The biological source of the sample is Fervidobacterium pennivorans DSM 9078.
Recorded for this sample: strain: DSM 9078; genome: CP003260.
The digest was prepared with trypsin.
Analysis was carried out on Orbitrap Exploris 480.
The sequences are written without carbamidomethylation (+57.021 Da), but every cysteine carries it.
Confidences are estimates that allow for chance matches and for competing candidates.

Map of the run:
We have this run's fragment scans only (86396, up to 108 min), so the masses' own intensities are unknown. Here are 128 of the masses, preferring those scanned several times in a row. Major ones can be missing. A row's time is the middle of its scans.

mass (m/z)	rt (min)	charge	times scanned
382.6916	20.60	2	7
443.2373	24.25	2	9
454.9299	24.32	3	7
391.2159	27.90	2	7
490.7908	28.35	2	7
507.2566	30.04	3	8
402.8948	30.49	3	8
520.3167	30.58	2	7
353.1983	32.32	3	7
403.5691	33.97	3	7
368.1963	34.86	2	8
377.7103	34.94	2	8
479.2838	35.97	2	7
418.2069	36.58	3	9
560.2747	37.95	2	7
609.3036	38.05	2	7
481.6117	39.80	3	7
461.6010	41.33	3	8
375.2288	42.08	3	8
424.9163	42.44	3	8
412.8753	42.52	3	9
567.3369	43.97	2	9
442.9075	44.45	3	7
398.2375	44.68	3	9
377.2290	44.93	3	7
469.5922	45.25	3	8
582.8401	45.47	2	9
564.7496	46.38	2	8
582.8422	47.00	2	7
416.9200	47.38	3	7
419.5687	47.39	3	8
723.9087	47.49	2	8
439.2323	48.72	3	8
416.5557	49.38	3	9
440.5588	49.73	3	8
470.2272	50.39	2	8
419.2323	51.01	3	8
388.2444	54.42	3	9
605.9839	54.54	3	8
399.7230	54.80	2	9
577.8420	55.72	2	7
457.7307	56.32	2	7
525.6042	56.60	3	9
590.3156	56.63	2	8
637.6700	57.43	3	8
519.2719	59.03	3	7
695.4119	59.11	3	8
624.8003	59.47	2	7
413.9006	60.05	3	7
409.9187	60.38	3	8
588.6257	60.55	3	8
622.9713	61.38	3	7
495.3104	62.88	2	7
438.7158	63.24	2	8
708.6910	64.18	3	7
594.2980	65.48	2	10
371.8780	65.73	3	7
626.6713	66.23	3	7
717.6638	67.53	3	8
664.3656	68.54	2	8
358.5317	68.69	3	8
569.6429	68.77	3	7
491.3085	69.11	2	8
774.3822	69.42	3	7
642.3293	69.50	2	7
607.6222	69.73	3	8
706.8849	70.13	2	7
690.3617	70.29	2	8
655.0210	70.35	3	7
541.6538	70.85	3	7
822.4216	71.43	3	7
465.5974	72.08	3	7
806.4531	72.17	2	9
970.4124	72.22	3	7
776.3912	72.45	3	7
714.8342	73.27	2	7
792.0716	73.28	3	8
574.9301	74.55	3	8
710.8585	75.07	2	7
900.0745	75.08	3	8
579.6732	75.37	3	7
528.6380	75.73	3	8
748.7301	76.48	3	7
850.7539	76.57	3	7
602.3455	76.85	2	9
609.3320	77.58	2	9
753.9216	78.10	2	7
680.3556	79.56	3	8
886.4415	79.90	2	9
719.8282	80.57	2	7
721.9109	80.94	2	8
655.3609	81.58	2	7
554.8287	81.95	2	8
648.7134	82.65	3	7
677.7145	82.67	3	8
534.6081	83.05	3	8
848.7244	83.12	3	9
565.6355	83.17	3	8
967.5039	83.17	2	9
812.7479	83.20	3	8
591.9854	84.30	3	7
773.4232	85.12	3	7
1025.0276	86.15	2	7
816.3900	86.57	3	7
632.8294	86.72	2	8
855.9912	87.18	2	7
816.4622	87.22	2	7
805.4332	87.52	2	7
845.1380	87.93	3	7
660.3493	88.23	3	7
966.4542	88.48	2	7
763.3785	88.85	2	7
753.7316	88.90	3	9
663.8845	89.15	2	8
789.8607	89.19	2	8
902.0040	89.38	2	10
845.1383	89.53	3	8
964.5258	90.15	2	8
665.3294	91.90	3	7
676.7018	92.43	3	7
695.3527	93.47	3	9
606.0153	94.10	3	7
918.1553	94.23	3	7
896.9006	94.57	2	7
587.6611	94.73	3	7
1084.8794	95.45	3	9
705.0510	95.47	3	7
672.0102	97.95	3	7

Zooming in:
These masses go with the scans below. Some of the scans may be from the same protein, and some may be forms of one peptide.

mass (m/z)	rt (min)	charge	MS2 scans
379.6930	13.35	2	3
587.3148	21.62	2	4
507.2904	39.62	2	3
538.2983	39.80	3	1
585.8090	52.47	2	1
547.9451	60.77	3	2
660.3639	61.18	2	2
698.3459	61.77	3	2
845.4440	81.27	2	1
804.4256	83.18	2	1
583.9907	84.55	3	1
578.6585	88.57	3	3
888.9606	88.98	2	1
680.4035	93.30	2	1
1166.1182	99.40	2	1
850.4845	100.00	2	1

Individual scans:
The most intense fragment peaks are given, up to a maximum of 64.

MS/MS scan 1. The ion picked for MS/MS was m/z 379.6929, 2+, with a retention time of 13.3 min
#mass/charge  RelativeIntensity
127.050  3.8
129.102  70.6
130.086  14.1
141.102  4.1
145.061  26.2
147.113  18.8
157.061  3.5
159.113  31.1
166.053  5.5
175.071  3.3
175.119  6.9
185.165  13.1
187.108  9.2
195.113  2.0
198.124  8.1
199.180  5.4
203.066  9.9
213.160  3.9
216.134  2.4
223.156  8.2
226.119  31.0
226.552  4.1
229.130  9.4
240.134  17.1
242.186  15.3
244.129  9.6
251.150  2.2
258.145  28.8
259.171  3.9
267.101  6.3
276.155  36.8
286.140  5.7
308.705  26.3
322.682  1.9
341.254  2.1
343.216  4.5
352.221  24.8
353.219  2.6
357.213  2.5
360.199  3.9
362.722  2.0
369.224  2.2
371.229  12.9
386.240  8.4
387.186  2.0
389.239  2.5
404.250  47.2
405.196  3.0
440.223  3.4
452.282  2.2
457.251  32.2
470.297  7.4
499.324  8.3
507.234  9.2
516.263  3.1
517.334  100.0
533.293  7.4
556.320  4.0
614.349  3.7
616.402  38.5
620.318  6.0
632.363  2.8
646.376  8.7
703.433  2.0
Leading candidate: SDVPANR
Posterior probability: 40%
Other candidates: another sequence or form [60%]
From: Leucyl aminopeptidase (Aminopeptidase T) (Ferpe_0941, H9UC08), if the peptide is right
Ion assignments: 175.071: a2+ | 175.119: y1+ | 203.066: b2+ | 229.130: y4++ | 360.199: y3+ | 440.223: y4-NH3+ | 457.251: y4+ | 556.320: y5+

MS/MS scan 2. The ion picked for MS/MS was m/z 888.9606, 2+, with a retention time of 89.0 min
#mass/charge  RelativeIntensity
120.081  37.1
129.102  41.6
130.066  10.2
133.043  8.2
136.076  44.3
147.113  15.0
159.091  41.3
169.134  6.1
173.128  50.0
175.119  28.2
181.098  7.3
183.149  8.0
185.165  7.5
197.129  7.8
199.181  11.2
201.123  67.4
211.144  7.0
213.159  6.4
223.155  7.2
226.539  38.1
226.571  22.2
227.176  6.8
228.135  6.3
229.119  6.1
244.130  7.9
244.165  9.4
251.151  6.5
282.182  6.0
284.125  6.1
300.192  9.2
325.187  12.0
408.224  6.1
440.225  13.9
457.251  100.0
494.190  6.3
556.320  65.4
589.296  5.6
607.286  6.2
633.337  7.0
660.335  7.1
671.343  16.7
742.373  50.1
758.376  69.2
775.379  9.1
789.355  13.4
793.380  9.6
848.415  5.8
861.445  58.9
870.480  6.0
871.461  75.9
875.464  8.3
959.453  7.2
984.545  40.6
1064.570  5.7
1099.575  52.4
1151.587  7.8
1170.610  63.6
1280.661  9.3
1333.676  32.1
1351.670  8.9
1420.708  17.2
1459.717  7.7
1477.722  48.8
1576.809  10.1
Leading candidate: SLVGSYADLLSDVPANR
Posterior probability: 99%
From: Leucyl aminopeptidase (Aminopeptidase T) (Ferpe_0941, H9UC08)
Ion assignments: 136.076: imm(Y) | 169.134: internal VP-CO | 173.128: a2+ | 175.119: y1+ | 185.165: internal LV-CO | 197.129: internal VP | 199.181: internal LL-CO | 201.123: b2+ | 213.159: internal LV | 227.176: internal LL | 229.119: internal DL | 244.130: internal VGS | 282.182: b3-H2O+ | 300.192: b3+ | 440.225: y4-NH3+ | 457.251: y4+ | 556.320: y5+ | 589.296: b6-H2O+ | 660.335: b7-H2O+ | 671.343: y6+ | 758.376: y7+ | 793.380: b8+ | 871.461: y8+ | 984.545: y9+ | 1099.575: y10+ | 1170.610: y11+ | 1333.676: y12+ | 1420.708: y13+ | 1459.717: y14-H2O+ | 1477.722: y14+ | 1576.809: y15+

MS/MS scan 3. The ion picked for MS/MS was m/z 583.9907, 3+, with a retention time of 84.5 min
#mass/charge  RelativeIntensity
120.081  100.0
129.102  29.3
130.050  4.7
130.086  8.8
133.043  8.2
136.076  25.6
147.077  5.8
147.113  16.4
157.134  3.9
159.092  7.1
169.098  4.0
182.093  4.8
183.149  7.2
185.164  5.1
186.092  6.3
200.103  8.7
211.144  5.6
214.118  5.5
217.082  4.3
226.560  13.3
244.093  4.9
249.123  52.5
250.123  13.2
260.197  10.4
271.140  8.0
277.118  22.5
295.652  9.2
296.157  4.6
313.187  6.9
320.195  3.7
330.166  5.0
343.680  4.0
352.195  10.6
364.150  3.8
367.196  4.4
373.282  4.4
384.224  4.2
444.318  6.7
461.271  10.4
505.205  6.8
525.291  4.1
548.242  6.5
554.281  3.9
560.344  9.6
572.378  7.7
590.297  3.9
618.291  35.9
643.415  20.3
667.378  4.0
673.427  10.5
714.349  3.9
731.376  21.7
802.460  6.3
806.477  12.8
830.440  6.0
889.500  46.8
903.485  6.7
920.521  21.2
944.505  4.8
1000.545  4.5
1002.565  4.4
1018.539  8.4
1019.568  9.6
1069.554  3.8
Leading candidate: M[+15.9949]DKNLLVNYAQAILK
Posterior probability: 99%
From: Leucyl aminopeptidase (Aminopeptidase T) (Ferpe_0941, H9UC08)
Ion assignments: 129.102: y1-H2O+ | 130.086: y1-NH3+ | 136.076: imm(Y) | 147.113: y1+ | 260.197: y2+ | 271.140: internal AQA | 313.187: internal QAI | 373.282: y3+ | 384.224: internal AQAI | 444.318: y4+ | 505.205: b4+ | 554.281: b9++ | 572.378: y5+ | 590.297: a5+ | 618.291: b5+ | 643.415: y6+ | 667.378: b6-CH4SO+ | 714.349: b6-NH3+ | 731.376: b6+ | 806.477: y7+ | 830.440: b7+ | 920.521: y8+ | 1002.565: y9-NH3+

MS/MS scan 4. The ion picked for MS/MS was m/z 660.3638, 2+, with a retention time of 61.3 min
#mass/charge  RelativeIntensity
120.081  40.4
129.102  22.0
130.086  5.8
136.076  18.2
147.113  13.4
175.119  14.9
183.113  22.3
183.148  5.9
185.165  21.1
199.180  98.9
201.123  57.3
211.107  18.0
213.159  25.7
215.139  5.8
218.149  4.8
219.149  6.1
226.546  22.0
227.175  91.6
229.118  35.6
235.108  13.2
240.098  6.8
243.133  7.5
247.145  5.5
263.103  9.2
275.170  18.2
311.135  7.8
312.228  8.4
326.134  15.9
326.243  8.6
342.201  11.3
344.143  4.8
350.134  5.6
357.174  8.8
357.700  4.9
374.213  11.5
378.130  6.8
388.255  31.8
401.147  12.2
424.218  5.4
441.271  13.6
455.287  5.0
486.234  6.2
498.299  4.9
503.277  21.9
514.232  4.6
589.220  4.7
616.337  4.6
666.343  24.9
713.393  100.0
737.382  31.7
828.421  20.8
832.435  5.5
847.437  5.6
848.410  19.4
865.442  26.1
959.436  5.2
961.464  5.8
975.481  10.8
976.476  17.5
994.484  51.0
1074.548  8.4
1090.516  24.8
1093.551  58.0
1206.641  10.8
Leading candidate: ILVEQAYDLGAK
Posterior probability: 99%
From: Leucyl aminopeptidase (Aminopeptidase T) (Ferpe_0941, H9UC08)
Ion assignments: 129.102: y1-H2O+ | 130.086: y1-NH3+ | 136.076: imm(Y) | 147.113: y1+ | 185.165: internal LV-CO | 199.180: a2+ | 201.123: y2-NH3+ | 213.159: internal LV | 218.149: y2+ | 227.175: b2+ | 235.108: internal AY | 275.170: y3+ | 326.243: b3+ | 342.201: internal LVE | 350.134: internal AYD | 357.174: internal VEQ | 388.255: y4+ | 424.218: y8-H2O++ | 455.287: b4+ | 503.277: y5+ | 666.343: y6+ | 737.382: y7+ | 847.437: y8-H2O+ | 848.410: y8-NH3+ | 865.442: y8+ | 976.476: y9-H2O+ | 994.484: y9+ | 1093.551: y10+ | 1206.641: y11+
Probable second peptide in the scan: EVDFDPIEAQR (2+, m/z 659.82): 175.119: y1+ | 229.118: b2+ | 344.143: b3+ | 374.213: y3+ | 616.337: y5+ | 713.393: y6+ | 828.421: y7+ | 1090.516: y9+

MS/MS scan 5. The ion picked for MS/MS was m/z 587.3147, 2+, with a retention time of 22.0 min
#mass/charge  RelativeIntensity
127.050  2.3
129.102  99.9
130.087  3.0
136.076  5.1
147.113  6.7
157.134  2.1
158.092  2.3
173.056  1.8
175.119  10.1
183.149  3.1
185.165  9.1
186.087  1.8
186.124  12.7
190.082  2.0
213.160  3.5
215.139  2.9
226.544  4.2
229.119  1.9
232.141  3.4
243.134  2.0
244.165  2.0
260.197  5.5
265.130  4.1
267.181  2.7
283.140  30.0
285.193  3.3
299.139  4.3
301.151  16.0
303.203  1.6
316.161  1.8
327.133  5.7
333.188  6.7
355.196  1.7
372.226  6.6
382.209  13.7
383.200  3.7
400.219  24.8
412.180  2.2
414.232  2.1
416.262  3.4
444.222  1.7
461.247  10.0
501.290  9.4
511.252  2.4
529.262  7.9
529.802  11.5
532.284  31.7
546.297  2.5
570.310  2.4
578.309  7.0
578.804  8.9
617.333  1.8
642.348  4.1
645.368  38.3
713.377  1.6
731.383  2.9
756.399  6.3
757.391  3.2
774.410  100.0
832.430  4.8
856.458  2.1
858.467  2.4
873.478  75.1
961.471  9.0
Leading candidate: unassigned

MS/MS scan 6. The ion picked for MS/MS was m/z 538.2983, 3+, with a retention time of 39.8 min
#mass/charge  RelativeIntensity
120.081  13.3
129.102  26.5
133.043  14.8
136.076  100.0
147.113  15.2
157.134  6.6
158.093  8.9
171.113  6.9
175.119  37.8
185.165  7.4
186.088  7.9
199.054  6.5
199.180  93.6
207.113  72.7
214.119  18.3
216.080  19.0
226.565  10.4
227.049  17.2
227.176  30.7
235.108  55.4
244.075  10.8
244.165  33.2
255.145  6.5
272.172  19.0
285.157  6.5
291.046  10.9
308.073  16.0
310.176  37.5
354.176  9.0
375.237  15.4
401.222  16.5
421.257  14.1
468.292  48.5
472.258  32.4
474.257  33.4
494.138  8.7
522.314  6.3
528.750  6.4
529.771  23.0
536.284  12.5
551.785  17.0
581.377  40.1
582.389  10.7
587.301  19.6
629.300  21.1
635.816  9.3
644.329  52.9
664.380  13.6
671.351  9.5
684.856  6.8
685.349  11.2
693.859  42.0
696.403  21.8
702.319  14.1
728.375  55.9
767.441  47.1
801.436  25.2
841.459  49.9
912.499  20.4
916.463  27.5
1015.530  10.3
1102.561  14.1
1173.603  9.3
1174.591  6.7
Leading candidate: LIVNASVDHKDFVR
Posterior probability: 99%
From: Leucyl aminopeptidase (Aminopeptidase T) (Ferpe_0941, H9UC08)
Ion assignments: 120.081: imm(F) | 158.093: y1-NH3+ | 175.119: y1+ | 199.180: a2+ | 227.176: b2+ | 285.157: internal VNA | 401.222: y6++ | 421.257: y3+ | 536.284: y4+ | 551.785: y9++ | 587.301: y10++ | 635.816: y11-NH3++ | 644.329: y11++ | 664.380: y5+ | 684.856: y12-H2O++ | 685.349: y12-NH3++ | 693.859: y12++ | 801.436: y6+ | 916.463: y7+ | 1015.530: y8+ | 1102.561: y9+ | 1173.603: y10+
Probable second peptide in the scan: CM[+15.9949]ADLPVPR (2+, m/z 537.76): 272.172: y2+ | 308.073: b2+ | 468.292: y4+ | 494.138: b4+ | 581.377: y5+ | 696.403: y6+ | 767.441: y7+

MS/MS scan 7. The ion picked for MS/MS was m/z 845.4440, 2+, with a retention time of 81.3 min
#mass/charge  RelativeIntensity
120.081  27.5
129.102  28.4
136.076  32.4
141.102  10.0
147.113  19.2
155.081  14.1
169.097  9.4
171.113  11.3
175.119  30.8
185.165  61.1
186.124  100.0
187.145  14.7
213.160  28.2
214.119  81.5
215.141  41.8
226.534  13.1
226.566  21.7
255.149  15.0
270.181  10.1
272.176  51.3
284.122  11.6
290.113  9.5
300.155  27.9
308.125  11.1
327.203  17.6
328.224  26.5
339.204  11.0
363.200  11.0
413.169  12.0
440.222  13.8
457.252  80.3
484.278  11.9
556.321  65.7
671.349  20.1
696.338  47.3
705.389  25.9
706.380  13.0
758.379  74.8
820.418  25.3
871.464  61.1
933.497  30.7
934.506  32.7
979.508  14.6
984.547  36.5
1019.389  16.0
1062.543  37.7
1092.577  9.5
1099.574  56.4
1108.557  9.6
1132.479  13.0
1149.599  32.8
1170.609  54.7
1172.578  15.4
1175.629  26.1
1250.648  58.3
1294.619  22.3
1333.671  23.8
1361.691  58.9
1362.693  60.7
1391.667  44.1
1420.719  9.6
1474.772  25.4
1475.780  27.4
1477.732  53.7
Compared with scan 2, the neutral mass is about 87.03 Da lighter. Recurring here: that scan's y7+, y8+, y9+, y10+, y11+, y12+, y13+ and y14+. Moved by the same mass: that scan's b3+ to 213.160 (b2+ here).
Leading candidate: LVGSYADLLSDVPANR
Posterior probability: 99%
From: Leucyl aminopeptidase (Aminopeptidase T) (Ferpe_0941, H9UC08)
Ion assignments: 136.076: imm(Y) | 175.119: y1+ | 185.165: a2+ | 213.160: b2+ | 270.181: b3+ | 290.113: internal GSY-H2O | 300.155: internal ADL | 308.125: internal GSY | 339.204: b4-H2O+ | 440.222: y4-NH3+ | 457.252: y4+ | 556.321: y5+ | 671.349: y6+ | 758.379: y7+ | 871.464: y8+ | 984.547: y9+ | 1099.574: y10+ | 1170.609: y11+ | 1333.671: y12+ | 1420.719: y13+ | 1477.732: y14+

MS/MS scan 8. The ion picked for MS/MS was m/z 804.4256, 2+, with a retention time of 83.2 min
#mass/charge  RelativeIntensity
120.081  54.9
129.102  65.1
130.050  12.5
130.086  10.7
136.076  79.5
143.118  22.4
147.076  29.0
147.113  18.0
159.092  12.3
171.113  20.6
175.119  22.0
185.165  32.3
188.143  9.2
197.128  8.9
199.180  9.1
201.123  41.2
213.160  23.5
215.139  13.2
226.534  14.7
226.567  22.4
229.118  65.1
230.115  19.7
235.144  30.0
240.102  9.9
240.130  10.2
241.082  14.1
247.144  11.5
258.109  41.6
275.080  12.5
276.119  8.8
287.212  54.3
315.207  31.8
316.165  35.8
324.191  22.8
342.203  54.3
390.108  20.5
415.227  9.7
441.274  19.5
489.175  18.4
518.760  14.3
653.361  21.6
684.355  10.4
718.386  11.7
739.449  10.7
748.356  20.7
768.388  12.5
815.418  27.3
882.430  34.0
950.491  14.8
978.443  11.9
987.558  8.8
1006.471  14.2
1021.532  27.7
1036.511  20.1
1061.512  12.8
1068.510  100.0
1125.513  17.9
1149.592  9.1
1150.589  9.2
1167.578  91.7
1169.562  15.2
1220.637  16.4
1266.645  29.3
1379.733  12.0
Leading candidate: EVLVVWNDTYITR
Posterior probability: 99%
From: Leucyl aminopeptidase (Aminopeptidase T) (Ferpe_0941, H9UC08)
Ion assignments: 136.076: imm(Y) | 159.092: imm(W) | 175.119: y1+ | 201.123: a2+ | 229.118: b2+ | 324.191: b3-H2O+ | 342.203: b3+ | 441.274: b4+ | 653.361: y5+ | 768.388: y6+ | 882.430: y7+ | 1068.510: y8+ | 1167.578: y9+ | 1266.645: y10+ | 1379.733: y11+

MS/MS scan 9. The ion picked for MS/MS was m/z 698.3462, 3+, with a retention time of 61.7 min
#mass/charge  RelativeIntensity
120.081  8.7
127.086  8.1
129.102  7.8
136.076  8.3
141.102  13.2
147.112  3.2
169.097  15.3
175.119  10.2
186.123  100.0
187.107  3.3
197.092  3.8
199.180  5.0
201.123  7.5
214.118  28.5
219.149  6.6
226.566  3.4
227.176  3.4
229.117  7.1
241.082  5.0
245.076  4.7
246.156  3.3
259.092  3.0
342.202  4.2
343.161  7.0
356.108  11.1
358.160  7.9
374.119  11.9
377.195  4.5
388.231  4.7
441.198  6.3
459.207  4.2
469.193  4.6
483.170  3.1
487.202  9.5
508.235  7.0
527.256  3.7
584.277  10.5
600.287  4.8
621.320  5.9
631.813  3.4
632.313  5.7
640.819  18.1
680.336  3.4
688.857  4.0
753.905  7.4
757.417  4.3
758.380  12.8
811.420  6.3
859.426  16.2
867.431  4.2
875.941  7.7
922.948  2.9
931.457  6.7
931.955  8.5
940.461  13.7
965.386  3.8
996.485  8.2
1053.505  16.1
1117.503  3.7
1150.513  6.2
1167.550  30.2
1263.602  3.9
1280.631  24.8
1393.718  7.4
Leading candidate: NVEEDIIINGHTHLMMAR
Posterior probability: 99%
From: Phosphoesterase (Ferpe_0263, H9UA66)
Ion assignments: 175.119: y1+ | 186.123: a2+ | 197.092: b2-NH3+ | 199.180: internal II-CO | 201.123: internal VE-CO | 214.118: b2+ | 227.176: internal II | 229.117: internal VE | 241.082: internal EE-H2O | 245.076: internal ED | 246.156: y2+ | 259.092: internal EE | 342.202: internal DII | 343.161: b3+ | 356.108: internal EED-H2O | 358.160: internal VEE | 374.119: internal EED | 377.195: y3+ | 487.202: internal EEDI | 508.235: y4+ | 527.256: y9++ | 584.277: y10++ | 621.320: y5+ | 631.813: y11-H2O++ | 632.313: y11-NH3++ | 640.819: y11++ | 753.905: y13++ | 758.380: y6+ | 811.420: y14++ | 859.426: y7+ | 867.431: y15-NH3++ | 875.941: y15++ | 931.457: y16-H2O++ | 931.955: y16-NH3++ | 940.461: y16++ | 996.485: y8+ | 1053.505: y9+ | 1150.513: y10-NH3+ | 1167.550: y10+ | 1263.602: y11-NH3+ | 1280.631: y11+ | 1393.718: y12+

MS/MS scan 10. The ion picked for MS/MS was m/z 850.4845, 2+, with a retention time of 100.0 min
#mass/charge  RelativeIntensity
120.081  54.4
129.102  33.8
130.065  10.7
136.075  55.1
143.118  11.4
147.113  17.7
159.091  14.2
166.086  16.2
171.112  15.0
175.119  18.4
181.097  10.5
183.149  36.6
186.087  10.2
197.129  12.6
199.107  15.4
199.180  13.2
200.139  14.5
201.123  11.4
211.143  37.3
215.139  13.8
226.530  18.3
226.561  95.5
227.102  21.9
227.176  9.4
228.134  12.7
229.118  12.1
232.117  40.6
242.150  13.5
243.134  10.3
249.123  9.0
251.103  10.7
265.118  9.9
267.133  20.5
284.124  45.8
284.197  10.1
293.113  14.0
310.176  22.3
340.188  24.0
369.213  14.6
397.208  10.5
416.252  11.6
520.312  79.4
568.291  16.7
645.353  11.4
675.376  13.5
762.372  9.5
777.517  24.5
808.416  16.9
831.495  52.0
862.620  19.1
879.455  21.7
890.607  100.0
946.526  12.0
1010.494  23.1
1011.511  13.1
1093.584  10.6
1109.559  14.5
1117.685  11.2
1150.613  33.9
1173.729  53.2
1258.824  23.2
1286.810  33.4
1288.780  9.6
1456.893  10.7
Leading candidate: AGLPIELGTVLALGQTF
Posterior probability: 25%
Other candidates: another sequence or form [75%]
From: Phosphoesterase (Ferpe_0263, H9UA66), if the peptide is right
Ion assignments: 120.081: imm(F) | 166.086: y1+ | 242.150: b3+ | 249.123: y2-H2O+ | 267.133: y2+

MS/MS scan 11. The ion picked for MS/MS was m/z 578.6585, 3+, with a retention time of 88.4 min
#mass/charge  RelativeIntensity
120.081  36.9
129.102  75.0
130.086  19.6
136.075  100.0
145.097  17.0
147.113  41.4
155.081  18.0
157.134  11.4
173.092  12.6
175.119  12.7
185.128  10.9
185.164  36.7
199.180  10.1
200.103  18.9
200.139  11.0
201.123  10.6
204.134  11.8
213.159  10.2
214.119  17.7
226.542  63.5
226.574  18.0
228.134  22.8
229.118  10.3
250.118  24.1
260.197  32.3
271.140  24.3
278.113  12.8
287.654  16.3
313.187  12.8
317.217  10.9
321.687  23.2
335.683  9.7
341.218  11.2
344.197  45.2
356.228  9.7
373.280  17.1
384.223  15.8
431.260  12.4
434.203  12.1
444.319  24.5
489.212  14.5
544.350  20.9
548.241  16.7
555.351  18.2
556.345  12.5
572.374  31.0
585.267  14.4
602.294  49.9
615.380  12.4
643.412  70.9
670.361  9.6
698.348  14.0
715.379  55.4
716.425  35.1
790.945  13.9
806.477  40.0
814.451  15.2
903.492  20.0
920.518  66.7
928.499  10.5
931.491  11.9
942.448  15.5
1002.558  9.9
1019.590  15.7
Relative to scan 3, this peptide measures about 16.00 Da lighter. Recurring here: scan 3's y1+, y2+, y3+, y4+, y5+, y6+, y7+ and y8+. Shifted by that mass: that scan's b4+ to 489.212, b5+ to 602.294, b6+ to 715.379, b7+ to 814.451.
Leading candidate: MDKNLLVNYAQAILK
Posterior probability: 99%
From: Leucyl aminopeptidase (Aminopeptidase T) (Ferpe_0941, H9UC08)
Ion assignments: 129.102: y1-H2O+ | 130.086: y1-NH3+ | 136.075: imm(Y) | 147.113: y1+ | 157.134: internal AI-CO | 185.128: internal AI | 185.164: internal LV-CO | 200.103: internal AQ | 200.139: internal NL-CO | 213.159: internal LV | 214.119: internal VN | 228.134: internal NL | 250.118: internal NY-CO | 260.197: y2+ | 271.140: internal AQA | 278.113: internal NY | 313.187: internal QAI | 341.218: internal NLL | 356.228: internal KNL | 373.280: y3+ | 384.223: internal AQAI | 434.203: internal YAQA | 444.319: y4+ | 489.212: b4+ | 555.351: y5-NH3+ | 572.374: y5+ | 585.267: b5-NH3+ | 602.294: b5+ | 643.412: y6+ | 698.348: b6-NH3+ | 715.379: b6+ | 806.477: y7+ | 814.451: b7+ | 903.492: y8-NH3+ | 920.518: y8+ | 928.499: b8+ | 1002.558: y9-NH3+ | 1019.590: y9+

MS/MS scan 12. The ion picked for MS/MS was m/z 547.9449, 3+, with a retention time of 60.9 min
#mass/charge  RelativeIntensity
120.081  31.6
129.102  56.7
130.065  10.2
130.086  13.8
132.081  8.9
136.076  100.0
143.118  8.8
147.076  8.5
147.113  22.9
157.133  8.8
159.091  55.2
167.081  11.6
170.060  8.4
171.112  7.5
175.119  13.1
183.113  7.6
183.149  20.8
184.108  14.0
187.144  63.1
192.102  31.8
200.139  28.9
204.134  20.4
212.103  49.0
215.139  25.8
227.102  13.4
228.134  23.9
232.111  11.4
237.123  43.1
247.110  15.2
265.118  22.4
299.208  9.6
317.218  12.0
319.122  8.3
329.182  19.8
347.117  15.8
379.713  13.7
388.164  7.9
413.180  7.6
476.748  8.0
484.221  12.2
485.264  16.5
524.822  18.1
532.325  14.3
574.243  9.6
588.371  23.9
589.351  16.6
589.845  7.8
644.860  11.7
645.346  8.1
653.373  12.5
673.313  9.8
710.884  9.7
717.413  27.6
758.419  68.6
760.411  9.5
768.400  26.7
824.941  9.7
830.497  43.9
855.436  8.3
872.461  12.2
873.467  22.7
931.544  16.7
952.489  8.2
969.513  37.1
Leading candidate: WCVAGVPNPEWAKK
Posterior probability: 99%
From: Leucyl aminopeptidase (Aminopeptidase T) (Ferpe_0941, H9UC08)
Ion assignments: 129.102: y1-H2O+ | 130.086: y1-NH3+ | 147.113: y1+ | 159.091: imm(W) | 228.134: internal VAG | 319.122: a2+ | 347.117: b2+ | 379.713: y6++ | 388.164: internal CVAG | 413.180: internal PEW | 476.748: y8-NH3++ | 484.221: internal PEWA | 485.264: y8++ | 532.325: y4+ | 574.243: b5+ | 673.313: b6+ | 758.419: y6+ | 855.436: y7-NH3+ | 872.461: y7+ | 952.489: y8-NH3+ | 969.513: y8+

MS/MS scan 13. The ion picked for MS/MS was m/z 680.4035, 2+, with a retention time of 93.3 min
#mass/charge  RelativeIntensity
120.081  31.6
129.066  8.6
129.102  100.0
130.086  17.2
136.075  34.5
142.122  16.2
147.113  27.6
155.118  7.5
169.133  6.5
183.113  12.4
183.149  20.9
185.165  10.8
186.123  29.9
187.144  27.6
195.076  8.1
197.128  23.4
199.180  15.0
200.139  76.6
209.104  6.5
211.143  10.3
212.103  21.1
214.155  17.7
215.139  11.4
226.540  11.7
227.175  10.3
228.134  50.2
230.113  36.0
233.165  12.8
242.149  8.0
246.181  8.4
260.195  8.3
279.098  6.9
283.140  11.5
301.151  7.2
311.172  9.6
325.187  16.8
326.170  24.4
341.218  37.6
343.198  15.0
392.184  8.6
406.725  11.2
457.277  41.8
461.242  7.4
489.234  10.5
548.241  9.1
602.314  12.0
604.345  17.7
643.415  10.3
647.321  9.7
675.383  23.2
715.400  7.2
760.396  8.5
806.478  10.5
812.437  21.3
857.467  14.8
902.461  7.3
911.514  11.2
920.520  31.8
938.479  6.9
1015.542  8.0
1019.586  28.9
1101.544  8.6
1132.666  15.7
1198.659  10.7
Against scan 11, the neutral mass is about 374.16 Da lighter. Shared peaks include that scan's y1+, y2+, y6+, y7+, y8+ and y9+. Shifted by that mass: scan 11's b5+ to 228.134 (b2+ here), b6+ to 341.218 (b3+ here).
Leading candidate: NLLVNYAQAILK
Posterior probability: 99%
From: Leucyl aminopeptidase (Aminopeptidase T) (Ferpe_0941, H9UC08)
Ion assignments: 129.102: y1-H2O+ | 130.086: y1-NH3+ | 136.075: imm(Y) | 147.113: y1+ | 200.139: a2+ | 228.134: b2+ | 260.195: y2+ | 341.218: b3+ | 643.415: y6+ | 806.478: y7+ | 920.520: y8+ | 1019.586: y9+ | 1132.666: y10+

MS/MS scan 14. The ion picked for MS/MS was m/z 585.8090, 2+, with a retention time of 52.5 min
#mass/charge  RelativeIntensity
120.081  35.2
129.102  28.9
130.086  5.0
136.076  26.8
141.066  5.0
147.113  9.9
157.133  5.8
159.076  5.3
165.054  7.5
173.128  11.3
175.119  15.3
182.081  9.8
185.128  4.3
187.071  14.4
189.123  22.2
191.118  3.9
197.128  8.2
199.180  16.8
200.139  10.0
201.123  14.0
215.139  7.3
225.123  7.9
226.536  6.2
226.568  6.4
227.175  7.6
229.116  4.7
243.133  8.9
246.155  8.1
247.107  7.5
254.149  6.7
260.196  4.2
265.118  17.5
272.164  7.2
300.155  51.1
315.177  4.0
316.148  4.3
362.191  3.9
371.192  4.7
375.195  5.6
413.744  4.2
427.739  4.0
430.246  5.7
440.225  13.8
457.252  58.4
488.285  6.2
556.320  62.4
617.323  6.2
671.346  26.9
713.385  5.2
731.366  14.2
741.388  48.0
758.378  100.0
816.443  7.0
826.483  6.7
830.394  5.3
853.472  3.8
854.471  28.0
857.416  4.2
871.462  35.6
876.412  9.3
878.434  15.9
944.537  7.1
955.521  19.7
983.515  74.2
Relative to scan 7, the neutral mass is about 519.27 Da lighter. Recurring here: that scan's y1+, y4+, y5+, y6+, y7+ and y8+.
Leading candidate: ADLLSDVPANR
Posterior probability: 99%
From: Leucyl aminopeptidase (Aminopeptidase T) (Ferpe_0941, H9UC08)
Ion assignments: 159.076: a2+ | 175.119: y1+ | 187.071: b2+ | 300.155: b3+ | 316.148: internal LSD | 440.225: y4-NH3+ | 457.252: y4+ | 556.320: y5+ | 671.346: y6+ | 758.378: y7+ | 871.462: y8+

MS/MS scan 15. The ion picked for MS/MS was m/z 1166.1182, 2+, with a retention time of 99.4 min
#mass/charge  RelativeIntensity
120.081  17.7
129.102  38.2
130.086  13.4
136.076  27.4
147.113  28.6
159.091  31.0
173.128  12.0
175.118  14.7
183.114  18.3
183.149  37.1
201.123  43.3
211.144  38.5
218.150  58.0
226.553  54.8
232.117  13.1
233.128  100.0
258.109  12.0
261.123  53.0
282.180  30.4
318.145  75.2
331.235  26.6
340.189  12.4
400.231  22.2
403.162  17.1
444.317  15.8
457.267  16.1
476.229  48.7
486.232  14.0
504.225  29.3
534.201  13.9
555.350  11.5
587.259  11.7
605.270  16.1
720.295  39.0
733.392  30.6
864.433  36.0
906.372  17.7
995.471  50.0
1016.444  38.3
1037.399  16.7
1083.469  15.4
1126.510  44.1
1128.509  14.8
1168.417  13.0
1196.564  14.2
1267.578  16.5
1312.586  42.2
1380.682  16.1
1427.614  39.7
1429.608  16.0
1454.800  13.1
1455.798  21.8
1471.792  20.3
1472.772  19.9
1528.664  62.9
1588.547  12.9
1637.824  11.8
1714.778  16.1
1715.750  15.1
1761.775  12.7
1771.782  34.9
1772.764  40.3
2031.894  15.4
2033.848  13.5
Leading candidate: AGLPIELGTVLALGQTFDMGEAK
Posterior probability: 90%
From: Phosphoesterase (Ferpe_0263, H9UA66)
Ion assignments: 120.081: imm(F) | 129.102: y1-H2O+ | 130.086: y1-NH3+ | 147.113: y1+ | 201.123: y2-NH3+ | 218.150: y2+ | 1083.469: y10+ | 1196.564: y11+ | 1380.682: y13+ | 1637.824: y16+

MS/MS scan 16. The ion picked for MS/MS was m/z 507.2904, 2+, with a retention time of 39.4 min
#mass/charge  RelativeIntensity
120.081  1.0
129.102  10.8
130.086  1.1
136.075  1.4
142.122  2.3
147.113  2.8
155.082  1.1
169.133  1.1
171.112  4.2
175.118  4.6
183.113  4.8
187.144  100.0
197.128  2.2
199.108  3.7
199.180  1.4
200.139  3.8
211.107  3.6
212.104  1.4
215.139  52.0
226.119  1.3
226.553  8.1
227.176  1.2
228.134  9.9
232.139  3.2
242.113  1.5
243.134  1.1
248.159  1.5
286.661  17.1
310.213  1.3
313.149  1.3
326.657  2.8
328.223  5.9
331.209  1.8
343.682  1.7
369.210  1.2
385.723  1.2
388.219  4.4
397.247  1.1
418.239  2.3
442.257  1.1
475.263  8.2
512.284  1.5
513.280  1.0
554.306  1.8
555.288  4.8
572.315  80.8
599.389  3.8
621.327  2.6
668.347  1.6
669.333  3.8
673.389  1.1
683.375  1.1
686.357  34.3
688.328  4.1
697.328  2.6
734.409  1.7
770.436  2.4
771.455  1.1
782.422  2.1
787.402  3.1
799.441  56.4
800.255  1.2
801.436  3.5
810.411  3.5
Leading candidate: TILNPGSVGR
Posterior probability: 99%
From: Phosphoesterase (Ferpe_0263, H9UA66)
Ion assignments: 155.082: internal PG | 175.118: y1+ | 187.144: a2+ | 197.128: b2-H2O+ | 199.180: internal IL-CO | 200.139: internal LN-CO | 212.104: internal NP | 215.139: b2+ | 227.176: internal IL | 228.134: internal LN | 232.139: y2+ | 242.113: internal PGS | 286.661: y6++ | 310.213: b3-H2O+ | 328.223: b3+ | 331.209: y3+ | 343.682: y7++ | 418.239: y4+ | 475.263: y5+ | 554.306: y6-H2O+ | 555.288: y6-NH3+ | 572.315: y6+ | 668.347: y7-H2O+ | 669.333: y7-NH3+ | 683.375: b7+ | 686.357: y7+ | 782.422: y8-NH3+ | 799.441: y8+

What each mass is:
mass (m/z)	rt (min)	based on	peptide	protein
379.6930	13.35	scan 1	SDVPANR (only a guess)	Leucyl aminopeptidase (Aminopeptidase T) (H9UC08), if the peptide is right
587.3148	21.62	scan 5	unknown	-
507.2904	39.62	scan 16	TILNPGSVGR	Phosphoesterase (H9UA66)
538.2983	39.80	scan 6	LIVNASVDHKDFVR	Leucyl aminopeptidase (Aminopeptidase T) (H9UC08)
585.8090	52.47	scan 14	ADLLSDVPANR	Leucyl aminopeptidase (Aminopeptidase T) (H9UC08)
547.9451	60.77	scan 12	WCVAGVPNPEWAKK	Leucyl aminopeptidase (Aminopeptidase T) (H9UC08)
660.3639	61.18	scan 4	ILVEQAYDLGAK	Leucyl aminopeptidase (Aminopeptidase T) (H9UC08)
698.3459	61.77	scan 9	NVEEDIIINGHTHLMMAR	Phosphoesterase (H9UA66)
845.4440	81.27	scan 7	LVGSYADLLSDVPANR	Leucyl aminopeptidase (Aminopeptidase T) (H9UC08)
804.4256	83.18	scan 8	EVLVVWNDTYITR	Leucyl aminopeptidase (Aminopeptidase T) (H9UC08)
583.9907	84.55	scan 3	M[+15.9949]DKNLLVNYAQAILK	Leucyl aminopeptidase (Aminopeptidase T) (H9UC08)
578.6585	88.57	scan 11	MDKNLLVNYAQAILK	Leucyl aminopeptidase (Aminopeptidase T) (H9UC08)
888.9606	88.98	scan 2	SLVGSYADLLSDVPANR	Leucyl aminopeptidase (Aminopeptidase T) (H9UC08)
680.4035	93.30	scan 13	NLLVNYAQAILK	Leucyl aminopeptidase (Aminopeptidase T) (H9UC08)
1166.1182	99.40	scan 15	AGLPIELGTVLALGQTFDMGEAK	Phosphoesterase (H9UA66)
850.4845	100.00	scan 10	AGLPIELGTVLALGQTF (only a guess)	Phosphoesterase (H9UA66), if the peptide is right

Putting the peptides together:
- Scans 2, 3, 4, 6, 7, 8, 11, 12, 13 and 14: 9 peptides of Leucyl aminopeptidase (Aminopeptidase T) (Ferpe_0941, H9UC08). These scans cover residues 1-15, 26-64, 98-114 and 140-153 of its 398 residues. Scan 1 may belong here too.
- Scans 9, 15 and 16: 3 peptides of Phosphoesterase (Ferpe_0263, H9UA66). These scans cover residues 153-170, 176-185 and 226-248 of its 267 residues. Scan 10 may belong here too.